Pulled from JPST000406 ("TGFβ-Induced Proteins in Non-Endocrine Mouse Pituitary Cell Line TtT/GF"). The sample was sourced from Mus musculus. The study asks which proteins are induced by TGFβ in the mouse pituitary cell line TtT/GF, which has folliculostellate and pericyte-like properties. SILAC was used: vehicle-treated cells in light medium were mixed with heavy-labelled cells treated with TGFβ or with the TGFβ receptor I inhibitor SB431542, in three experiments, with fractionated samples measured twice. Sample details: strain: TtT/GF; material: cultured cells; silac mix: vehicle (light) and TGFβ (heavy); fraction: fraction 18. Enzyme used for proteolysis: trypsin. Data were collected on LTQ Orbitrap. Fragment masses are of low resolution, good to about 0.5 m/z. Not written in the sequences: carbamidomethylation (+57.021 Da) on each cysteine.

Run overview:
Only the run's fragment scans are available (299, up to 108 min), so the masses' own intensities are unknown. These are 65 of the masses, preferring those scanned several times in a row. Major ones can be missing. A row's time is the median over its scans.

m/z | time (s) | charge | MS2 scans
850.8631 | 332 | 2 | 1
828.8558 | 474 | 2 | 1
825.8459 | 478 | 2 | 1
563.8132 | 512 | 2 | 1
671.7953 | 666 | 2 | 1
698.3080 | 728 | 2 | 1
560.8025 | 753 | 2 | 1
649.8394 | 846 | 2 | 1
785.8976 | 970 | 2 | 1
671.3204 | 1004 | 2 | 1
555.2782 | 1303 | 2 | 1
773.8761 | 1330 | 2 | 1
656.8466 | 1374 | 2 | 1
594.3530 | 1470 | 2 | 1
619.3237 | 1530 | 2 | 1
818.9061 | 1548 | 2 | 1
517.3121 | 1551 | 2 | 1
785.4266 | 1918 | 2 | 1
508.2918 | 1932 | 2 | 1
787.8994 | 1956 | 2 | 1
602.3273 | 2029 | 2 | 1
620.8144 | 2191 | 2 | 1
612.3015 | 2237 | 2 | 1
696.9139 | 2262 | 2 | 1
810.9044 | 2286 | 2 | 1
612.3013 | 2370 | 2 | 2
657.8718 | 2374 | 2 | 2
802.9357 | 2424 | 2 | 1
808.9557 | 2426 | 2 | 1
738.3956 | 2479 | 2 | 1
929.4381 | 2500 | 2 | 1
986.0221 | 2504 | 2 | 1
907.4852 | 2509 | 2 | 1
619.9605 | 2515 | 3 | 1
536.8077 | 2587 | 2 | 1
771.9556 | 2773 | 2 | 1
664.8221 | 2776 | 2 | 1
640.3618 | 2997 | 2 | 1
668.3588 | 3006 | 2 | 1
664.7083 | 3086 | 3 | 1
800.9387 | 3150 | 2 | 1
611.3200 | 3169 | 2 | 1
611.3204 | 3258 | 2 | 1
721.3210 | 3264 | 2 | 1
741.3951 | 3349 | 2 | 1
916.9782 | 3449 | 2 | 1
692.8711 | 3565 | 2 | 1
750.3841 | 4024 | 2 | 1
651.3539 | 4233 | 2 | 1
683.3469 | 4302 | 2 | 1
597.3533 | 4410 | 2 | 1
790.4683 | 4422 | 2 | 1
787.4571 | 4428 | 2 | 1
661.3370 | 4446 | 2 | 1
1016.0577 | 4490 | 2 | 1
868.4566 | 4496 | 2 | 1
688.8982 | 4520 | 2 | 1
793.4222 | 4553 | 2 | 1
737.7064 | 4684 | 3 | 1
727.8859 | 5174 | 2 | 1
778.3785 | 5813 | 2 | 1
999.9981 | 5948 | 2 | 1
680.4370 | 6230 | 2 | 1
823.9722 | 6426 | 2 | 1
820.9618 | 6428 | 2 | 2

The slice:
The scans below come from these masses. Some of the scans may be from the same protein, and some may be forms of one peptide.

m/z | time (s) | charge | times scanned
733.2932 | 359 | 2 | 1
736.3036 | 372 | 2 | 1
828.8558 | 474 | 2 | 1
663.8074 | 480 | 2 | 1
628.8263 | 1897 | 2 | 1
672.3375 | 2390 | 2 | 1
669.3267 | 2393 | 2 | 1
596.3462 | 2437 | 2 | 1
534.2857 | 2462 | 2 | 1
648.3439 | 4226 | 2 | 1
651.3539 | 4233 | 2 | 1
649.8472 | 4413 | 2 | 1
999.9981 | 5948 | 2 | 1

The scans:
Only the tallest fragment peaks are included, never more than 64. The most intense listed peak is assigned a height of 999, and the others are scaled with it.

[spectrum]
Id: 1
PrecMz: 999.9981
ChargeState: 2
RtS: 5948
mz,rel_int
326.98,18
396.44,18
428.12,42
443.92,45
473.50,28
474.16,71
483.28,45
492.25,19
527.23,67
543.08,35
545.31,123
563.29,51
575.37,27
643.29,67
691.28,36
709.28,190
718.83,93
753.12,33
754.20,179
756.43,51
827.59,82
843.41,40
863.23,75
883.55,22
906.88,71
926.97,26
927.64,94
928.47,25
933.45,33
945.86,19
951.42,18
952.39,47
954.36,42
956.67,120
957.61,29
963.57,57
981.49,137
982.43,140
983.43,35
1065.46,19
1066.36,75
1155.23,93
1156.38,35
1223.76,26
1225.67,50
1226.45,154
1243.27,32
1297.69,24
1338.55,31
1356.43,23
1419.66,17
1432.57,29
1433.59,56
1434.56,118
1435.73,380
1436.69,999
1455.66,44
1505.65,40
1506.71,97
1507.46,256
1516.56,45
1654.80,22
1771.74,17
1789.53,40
Possible sequences: {"SVSAFAPICNPVLCSWGK(+6.02)": 0.99}
Labelled peaks:
ion	m/z
y12	1436.69
y13	1507.46
y13 2+	754.20
y10	1226.45
b6-H2O	545.31
y17 2+	956.67
y12 2+	718.83
y9	1066.36
b5-H2O	474.16
y16 2+	906.88
y5	643.29
y6	756.43
b6	563.29
b12-H2O	1225.67
y8	952.39
y4	483.28
b14	1516.56
b9	933.45
b13-H2O	1338.55
y14	1654.80
b5	492.25
y12-NH3	1419.66
b16-H2O	1771.74

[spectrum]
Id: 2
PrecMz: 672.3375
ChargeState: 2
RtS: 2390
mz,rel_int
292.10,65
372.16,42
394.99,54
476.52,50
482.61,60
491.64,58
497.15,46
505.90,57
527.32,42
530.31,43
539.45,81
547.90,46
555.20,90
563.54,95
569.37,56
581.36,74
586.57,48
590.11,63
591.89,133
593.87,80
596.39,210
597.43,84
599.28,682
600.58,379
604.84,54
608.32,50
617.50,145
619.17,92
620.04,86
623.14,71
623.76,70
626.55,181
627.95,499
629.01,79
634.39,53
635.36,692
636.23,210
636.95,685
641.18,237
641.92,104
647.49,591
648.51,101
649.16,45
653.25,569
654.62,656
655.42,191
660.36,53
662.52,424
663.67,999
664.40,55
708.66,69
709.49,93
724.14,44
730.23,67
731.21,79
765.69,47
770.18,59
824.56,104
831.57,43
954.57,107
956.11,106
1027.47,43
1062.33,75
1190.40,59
Possible sequences: {"SGSGTMNLGGSLTR(+6.02)": 0.99}
Labelled peaks:
ion	m/z
precursor-H2O 2+	663.67
b7	635.36
y12 2+	600.58
b7 isotope	636.23
y6	596.39
y9	954.57
y7	709.49
y6 isotope	597.43
y5	539.45
b8-NH3	731.21
b12	1062.33
b8-H2O	730.23
b5-H2O	372.16

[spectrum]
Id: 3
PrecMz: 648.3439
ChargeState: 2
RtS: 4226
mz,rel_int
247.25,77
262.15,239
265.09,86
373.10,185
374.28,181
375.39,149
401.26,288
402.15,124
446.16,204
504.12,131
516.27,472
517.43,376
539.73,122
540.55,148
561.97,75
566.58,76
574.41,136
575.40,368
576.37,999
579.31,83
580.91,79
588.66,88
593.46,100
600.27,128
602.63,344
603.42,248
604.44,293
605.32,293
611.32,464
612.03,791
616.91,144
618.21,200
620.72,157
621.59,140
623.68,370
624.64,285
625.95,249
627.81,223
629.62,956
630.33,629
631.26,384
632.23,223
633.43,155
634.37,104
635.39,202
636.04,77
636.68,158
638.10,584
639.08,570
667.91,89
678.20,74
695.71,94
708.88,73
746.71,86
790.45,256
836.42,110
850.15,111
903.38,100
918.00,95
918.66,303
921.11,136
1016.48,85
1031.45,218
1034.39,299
Possible sequences: {"TYIQCIAAISR": 0.99}
Labelled peaks:
ion	m/z
y6	630.33
y9 2+	516.27
y8	918.66
b9	1034.39
y7	790.45
y2	262.15
y9	1031.45
y4	446.16
b8-H2O	903.38
b2	265.09
b9-H2O	1016.48
b2-H2O	247.25

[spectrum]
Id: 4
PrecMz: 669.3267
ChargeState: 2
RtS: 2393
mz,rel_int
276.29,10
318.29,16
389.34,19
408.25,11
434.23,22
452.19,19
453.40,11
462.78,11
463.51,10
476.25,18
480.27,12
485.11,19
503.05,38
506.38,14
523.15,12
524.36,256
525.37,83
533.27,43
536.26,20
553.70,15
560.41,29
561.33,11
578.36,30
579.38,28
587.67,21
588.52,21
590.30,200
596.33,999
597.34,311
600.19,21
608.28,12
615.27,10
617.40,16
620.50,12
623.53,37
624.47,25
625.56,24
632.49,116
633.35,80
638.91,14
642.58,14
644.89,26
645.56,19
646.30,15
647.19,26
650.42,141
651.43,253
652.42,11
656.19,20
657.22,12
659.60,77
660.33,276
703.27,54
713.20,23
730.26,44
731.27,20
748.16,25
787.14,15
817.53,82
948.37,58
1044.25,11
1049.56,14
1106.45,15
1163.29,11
Compared with scan 2, this peptide measures about 6.02 Da lighter. Shifted by that mass: scan 2's y5 to 533.27, y6 to 590.30, y7 to 703.27, y9 to 948.37.
Possible sequences: {"SGSGTMNLGGSLTR": 0.99}
Labelled peaks:
ion	m/z
precursor-H2O 2+	660.33
y6	590.30
y8	817.53
y9	948.37
y7	703.27
b8-H2O	730.26
y5	533.27
b6-H2O	503.05
b8	748.16

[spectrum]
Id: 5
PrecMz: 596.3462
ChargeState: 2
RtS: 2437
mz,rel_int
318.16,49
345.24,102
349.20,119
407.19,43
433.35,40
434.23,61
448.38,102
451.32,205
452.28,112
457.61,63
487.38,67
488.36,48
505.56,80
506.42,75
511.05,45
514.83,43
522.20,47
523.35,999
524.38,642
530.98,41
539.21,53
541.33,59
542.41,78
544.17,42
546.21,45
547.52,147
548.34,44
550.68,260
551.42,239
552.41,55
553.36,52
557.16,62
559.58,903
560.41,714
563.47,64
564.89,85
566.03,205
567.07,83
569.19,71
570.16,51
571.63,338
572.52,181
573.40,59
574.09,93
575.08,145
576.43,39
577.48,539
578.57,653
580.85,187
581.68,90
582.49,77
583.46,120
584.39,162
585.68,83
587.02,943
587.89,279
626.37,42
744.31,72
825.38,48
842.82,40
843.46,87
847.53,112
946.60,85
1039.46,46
Possible sequences: {"NMVQTAVVPVK(+6.02)": 0.75}
Labelled peaks:
ion	m/z
precursor-H2O 2+	587.02
y5	547.52
y3	349.20
y8	847.53
y4	448.38
b3	345.24
b5	574.09
b8	843.46
y9	946.60
b7	744.31
b5-NH3	557.16
b8-H2O	825.38
b10	1039.46
y5 isotope	548.34

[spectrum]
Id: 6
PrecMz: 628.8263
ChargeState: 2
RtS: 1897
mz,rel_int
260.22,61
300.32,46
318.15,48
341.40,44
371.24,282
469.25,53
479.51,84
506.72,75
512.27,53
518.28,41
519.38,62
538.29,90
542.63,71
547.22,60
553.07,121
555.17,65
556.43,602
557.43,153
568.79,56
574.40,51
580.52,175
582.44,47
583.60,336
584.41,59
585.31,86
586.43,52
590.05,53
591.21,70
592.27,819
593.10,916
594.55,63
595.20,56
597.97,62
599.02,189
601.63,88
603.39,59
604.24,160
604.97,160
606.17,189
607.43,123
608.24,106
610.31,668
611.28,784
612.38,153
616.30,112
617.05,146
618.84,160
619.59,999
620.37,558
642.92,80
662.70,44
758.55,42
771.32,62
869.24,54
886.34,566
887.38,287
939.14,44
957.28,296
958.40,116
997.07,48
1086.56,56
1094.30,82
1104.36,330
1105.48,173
Possible sequences: {"R(+6.02)PGYGAYDAFK(+6.02)": 0.99}
Labelled peaks:
ion	m/z
precursor-H2O 2+	619.59
b8	886.34
b10	1104.36
b9	957.28
b8 isotope	887.38
y3	371.24
b10 isotope	1105.48
b9 isotope	958.40
y10	1094.30
b6-NH3	591.21
b7	771.32
b2	260.22
b10-H2O	1086.56
b8-NH3	869.24
y4-NH3	469.25

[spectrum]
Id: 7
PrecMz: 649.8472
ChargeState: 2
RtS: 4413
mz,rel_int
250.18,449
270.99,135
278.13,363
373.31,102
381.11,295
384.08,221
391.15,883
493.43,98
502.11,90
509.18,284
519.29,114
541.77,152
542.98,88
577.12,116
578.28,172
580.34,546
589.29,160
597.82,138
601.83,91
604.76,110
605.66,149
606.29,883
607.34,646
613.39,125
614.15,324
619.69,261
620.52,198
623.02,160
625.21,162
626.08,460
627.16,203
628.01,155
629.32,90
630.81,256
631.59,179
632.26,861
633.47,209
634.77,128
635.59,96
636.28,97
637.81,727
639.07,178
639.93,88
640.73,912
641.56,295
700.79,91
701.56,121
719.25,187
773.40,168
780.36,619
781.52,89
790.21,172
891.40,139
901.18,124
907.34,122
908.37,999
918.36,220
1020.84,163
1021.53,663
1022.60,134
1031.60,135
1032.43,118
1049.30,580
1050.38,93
Possible sequences: {"NYIQSLAQMPK(+6.02)": 0.99}
Labelled peaks:
ion	m/z
y8	908.37
precursor-H2O 2+	640.73
b3	391.15
b5	606.29
y9	1021.53
y7	780.36
b9	1049.30
y5	580.34
y2	250.18
b2	278.13
y3	381.11
y4	509.18
b8	918.36
b6	719.25
b7	790.21
b7-NH3	773.40
b5-NH3	589.29
y8-NH3	891.40
y9 isotope	1022.60
b4	519.29
b9 isotope	1050.38
b4-NH3	502.11
y7 isotope	781.52

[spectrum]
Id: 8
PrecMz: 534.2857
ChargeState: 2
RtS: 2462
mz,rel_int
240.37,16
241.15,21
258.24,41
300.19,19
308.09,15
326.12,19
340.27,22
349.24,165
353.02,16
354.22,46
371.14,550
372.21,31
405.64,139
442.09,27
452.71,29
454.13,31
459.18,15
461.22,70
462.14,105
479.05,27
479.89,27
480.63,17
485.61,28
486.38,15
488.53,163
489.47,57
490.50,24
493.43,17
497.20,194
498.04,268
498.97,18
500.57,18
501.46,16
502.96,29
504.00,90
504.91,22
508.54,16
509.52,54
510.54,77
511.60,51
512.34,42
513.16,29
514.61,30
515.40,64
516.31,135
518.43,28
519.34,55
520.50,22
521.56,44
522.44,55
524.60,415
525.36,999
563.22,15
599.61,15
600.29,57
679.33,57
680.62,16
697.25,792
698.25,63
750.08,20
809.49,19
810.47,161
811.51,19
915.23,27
Possible sequences: {"CPLPGTAAFK(+6.02)": 0.99}
Labelled peaks:
ion	m/z
precursor-H2O 2+	525.36
b7 or y7	697.25
b3 or y3	371.14
a5	497.20
y7 2+	349.24
y8	810.47
y8 2+	405.64
y6	600.29
y4	442.09
y8 isotope	811.51
y2	300.19

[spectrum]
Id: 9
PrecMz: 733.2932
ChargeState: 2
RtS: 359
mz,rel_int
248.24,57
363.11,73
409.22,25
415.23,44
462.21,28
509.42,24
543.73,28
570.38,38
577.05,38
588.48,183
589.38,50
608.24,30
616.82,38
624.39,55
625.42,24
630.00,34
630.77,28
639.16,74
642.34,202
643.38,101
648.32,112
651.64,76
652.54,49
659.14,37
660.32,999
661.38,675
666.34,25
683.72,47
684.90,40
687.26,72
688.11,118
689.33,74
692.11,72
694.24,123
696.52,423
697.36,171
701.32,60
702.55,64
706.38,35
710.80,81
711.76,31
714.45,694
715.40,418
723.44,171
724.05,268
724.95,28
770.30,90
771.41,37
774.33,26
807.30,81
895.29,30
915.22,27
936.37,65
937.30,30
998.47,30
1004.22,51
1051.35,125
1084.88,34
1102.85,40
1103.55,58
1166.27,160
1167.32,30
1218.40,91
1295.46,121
Possible sequences: {"VAEDDEDDDVDTK": 0.99}
Labelled peaks:
ion	m/z
precursor-H2O 2+	724.05
y10	1166.27
y9	1051.35
y11	1295.46
y11 2+	648.32
b11	1218.40
y7	807.30
y3	363.11
y8	936.37
y2	248.24
b9	1004.22
y12 2+	683.72
b4	415.23
b6	659.14
y8 isotope	937.30
y10 isotope	1167.32
y4	462.21
b7	774.33

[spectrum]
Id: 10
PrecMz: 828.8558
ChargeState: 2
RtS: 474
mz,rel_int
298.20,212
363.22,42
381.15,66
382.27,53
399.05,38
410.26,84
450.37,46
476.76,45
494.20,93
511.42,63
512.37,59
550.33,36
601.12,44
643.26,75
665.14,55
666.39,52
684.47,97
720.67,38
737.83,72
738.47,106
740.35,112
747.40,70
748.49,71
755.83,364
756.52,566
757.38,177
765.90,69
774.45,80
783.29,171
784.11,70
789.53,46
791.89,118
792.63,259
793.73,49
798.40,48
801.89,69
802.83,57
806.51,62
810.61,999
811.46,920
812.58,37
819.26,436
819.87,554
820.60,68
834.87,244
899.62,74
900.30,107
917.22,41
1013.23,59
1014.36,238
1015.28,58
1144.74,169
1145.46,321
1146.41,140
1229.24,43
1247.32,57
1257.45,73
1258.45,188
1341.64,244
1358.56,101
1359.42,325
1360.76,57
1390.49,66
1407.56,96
Possible sequences: {"CHTIMNCTQTCPK(+6.02)": 0.99}
Labelled peaks:
ion	m/z
precursor-H2O 2+	819.87
y11	1359.42
y9	1145.46
y11-H2O	1341.64
y8	1014.36
b2	298.20
y10	1258.45
y6	740.35
y7 or b7-NH3	900.30
b11	1407.56
b4-H2O or y4-NH3	494.20
y3	410.26
b5	643.26
b11-NH3	1390.49
b3-H2O	381.15
y4	511.42
y8 isotope	1015.28
b10	1247.32
b7	917.22
b3	399.05

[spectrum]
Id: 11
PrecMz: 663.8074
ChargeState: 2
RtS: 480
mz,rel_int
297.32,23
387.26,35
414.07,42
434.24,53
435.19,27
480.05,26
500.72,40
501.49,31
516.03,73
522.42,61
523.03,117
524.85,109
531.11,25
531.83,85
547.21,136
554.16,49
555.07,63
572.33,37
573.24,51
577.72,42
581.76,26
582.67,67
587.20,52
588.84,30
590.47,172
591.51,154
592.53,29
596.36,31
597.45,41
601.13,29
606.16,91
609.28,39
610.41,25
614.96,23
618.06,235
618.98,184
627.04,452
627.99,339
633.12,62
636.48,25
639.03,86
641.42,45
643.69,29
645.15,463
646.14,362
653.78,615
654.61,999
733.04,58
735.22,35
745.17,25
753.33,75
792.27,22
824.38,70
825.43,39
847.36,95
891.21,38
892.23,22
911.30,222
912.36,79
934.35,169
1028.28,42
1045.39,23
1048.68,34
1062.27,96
Possible sequences: {"YTQSNSVCYAK(+6.02)": 0.99}
Labelled peaks:
ion	m/z
precursor-H2O 2+	654.61
y8	934.35
y4	547.21
y9	1062.27
y7	847.36
y9 2+	531.83
y3	387.26
b4	480.05
y9-NH3	1045.39

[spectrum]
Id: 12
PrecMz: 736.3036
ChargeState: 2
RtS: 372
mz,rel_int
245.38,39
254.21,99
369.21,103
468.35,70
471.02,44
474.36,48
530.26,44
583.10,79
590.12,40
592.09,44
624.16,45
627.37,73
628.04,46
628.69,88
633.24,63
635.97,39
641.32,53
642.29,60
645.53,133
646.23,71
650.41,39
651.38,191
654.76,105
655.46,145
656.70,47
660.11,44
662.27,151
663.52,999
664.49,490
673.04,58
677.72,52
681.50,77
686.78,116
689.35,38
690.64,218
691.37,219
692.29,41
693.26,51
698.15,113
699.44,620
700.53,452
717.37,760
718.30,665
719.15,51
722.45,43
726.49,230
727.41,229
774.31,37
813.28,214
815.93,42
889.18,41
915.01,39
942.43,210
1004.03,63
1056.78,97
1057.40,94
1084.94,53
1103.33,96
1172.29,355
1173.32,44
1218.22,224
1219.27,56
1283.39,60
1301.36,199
Against scan 9, the neutral mass is about 6.02 Da heavier. Shared peaks include scan 9's b7 and b11. Shifted by that mass: that scan's y2 to 254.21, y3 to 369.21, y4 to 468.35, y7 to 813.28, y8 to 942.43.
Possible sequences: {"VAEDDEDDDVDTK(+6.02)": 0.99}
Labelled peaks:
ion	m/z
y10	1172.29
b11	1218.22
y7	813.28
y8	942.43
y11	1301.36
y11 2+	651.38
y12 2+	686.78
y6	698.15
y3	369.21
y2	254.21
b10	1103.33
y9	1057.40
y5	583.10
y4	468.35
y11-H2O	1283.39
b11 isotope	1219.27
b6-H2O	641.32
y10 isotope	1173.32
b5	530.26
b8	889.18
b7	774.31

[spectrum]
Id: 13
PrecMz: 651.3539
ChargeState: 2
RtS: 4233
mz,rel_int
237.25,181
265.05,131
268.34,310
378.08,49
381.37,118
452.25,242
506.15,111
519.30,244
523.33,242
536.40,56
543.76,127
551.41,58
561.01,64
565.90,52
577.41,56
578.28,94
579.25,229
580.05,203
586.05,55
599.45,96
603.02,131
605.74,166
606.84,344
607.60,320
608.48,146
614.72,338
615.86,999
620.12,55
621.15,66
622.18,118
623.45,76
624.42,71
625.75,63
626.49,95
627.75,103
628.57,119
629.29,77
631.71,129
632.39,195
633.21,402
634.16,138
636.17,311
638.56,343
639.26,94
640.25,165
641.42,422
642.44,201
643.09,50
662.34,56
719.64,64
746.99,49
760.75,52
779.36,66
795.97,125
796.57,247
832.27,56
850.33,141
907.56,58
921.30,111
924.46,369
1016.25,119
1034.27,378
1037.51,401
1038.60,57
Against scan 3, the neutral mass is about 6.02 Da heavier. Shared peaks include scan 3's b2. Moved by the same mass, divided by the ion's charge: scan 3's y4 to 452.25, y8 to 924.46, y9 to 1037.51, y9 2+ to 519.30.
Possible sequences: {"TYIQCIAAISR(+6.02)": 0.99}
Labelled peaks:
ion	m/z
y9	1037.51
y8	924.46
y9 2+	519.30
y4	452.25
y5	523.33
b7	850.33
b2	265.05
b4	506.15
b8	921.30
y8-NH3	907.56
y9 isotope	1038.60
b7-H2O	832.27
b3	378.08

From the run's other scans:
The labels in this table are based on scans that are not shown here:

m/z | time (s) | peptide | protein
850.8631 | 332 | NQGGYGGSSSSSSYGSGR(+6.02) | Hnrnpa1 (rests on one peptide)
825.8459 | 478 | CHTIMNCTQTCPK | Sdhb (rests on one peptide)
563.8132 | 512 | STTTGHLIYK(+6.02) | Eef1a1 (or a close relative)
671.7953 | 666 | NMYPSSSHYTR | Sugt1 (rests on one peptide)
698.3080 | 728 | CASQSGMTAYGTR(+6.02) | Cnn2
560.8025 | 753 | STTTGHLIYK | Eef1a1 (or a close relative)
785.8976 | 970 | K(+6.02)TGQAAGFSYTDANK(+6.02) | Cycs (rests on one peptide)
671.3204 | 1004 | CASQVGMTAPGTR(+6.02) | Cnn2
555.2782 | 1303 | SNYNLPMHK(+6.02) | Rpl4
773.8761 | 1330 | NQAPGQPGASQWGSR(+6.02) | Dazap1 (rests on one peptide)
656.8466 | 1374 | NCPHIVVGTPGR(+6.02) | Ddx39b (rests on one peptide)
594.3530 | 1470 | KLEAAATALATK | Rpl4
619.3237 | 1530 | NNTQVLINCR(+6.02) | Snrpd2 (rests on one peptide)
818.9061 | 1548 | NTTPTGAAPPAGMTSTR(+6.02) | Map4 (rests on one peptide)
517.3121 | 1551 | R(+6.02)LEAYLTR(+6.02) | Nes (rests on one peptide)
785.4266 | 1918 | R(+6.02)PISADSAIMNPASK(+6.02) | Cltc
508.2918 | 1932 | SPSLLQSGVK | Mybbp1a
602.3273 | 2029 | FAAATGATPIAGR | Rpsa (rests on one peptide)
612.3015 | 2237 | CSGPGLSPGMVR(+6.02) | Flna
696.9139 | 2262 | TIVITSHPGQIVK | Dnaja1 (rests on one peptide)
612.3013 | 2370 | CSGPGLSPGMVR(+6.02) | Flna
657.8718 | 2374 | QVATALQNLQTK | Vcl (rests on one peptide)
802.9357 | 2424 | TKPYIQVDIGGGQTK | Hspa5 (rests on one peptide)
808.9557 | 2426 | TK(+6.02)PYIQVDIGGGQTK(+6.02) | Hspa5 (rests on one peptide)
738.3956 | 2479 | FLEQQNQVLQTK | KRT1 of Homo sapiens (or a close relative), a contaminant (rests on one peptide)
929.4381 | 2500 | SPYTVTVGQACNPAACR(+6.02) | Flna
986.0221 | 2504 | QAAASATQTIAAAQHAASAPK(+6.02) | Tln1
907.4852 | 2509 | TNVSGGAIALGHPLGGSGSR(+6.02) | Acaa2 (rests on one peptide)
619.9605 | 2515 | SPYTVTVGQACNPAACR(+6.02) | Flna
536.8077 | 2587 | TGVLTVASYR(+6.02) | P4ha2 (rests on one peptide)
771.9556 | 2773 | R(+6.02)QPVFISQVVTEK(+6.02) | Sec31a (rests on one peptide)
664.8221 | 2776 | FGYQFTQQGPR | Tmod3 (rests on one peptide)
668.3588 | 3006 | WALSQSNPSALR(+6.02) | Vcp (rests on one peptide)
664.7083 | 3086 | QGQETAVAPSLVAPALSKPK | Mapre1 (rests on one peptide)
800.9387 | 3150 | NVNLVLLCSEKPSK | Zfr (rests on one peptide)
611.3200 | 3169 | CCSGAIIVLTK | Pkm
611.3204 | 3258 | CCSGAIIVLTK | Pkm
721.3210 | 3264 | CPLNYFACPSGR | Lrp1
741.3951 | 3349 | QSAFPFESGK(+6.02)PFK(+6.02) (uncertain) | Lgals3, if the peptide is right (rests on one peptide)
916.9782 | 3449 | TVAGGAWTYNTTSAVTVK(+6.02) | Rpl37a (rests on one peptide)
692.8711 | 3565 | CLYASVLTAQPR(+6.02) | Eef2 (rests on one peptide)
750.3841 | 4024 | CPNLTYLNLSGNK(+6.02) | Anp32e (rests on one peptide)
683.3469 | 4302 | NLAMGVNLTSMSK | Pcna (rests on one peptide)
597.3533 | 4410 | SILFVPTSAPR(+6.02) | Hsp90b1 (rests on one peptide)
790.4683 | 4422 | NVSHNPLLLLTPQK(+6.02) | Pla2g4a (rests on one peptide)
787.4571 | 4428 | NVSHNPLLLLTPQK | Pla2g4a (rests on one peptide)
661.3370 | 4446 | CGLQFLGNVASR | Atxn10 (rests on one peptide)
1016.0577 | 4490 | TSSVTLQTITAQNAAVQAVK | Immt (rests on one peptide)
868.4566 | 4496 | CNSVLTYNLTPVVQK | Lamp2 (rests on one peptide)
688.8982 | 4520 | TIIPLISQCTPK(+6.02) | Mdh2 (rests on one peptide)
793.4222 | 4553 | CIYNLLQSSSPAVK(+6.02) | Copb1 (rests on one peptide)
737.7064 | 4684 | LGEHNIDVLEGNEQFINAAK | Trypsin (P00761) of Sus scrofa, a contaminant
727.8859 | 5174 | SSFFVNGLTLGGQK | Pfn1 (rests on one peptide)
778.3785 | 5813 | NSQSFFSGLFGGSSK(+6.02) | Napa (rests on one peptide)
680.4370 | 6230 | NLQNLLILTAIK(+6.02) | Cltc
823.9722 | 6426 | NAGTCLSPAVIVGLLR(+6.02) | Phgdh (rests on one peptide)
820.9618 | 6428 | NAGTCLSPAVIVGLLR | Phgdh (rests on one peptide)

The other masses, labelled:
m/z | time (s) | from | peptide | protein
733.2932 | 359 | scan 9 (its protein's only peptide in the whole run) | VAEDDEDDDVDTK | Ptma (rests on one peptide)
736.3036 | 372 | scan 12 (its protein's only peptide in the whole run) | VAEDDEDDDVDTK(+6.02) | Ptma (rests on one peptide)
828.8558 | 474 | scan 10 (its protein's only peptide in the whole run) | CHTIMNCTQTCPK(+6.02) | Sdhb (rests on one peptide)
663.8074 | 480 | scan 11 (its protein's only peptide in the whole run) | YTQSNSVCYAK(+6.02) | Atic (rests on one peptide)
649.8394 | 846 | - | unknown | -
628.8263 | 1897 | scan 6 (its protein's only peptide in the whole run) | R(+6.02)PGYGAYDAFK(+6.02) | Eif2s1 (rests on one peptide)
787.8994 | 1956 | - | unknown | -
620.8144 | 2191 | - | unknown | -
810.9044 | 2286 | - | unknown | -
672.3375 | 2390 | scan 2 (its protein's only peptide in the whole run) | SGSGTMNLGGSLTR(+6.02) | Capzb (rests on one peptide)
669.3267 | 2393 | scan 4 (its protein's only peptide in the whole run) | SGSGTMNLGGSLTR | Capzb (rests on one peptide)
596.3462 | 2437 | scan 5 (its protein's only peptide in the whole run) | NMVQTAVVPVK(+6.02) (uncertain) | Ppp1r8, if the peptide is right (rests on one peptide)
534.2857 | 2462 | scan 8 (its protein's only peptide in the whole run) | CPLPGTAAFK(+6.02) | Ltbp1 (rests on one peptide)
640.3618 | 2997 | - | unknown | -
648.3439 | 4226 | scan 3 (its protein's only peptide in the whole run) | TYIQCIAAISR | Cand1 (rests on one peptide)
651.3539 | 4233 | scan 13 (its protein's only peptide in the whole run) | TYIQCIAAISR(+6.02) | Cand1 (rests on one peptide)
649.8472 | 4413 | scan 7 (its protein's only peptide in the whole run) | NYIQSLAQMPK(+6.02) | Mapk14 (rests on one peptide)
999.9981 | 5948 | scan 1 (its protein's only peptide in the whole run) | SVSAFAPICNPVLCSWGK(+6.02) | Esd (rests on one peptide)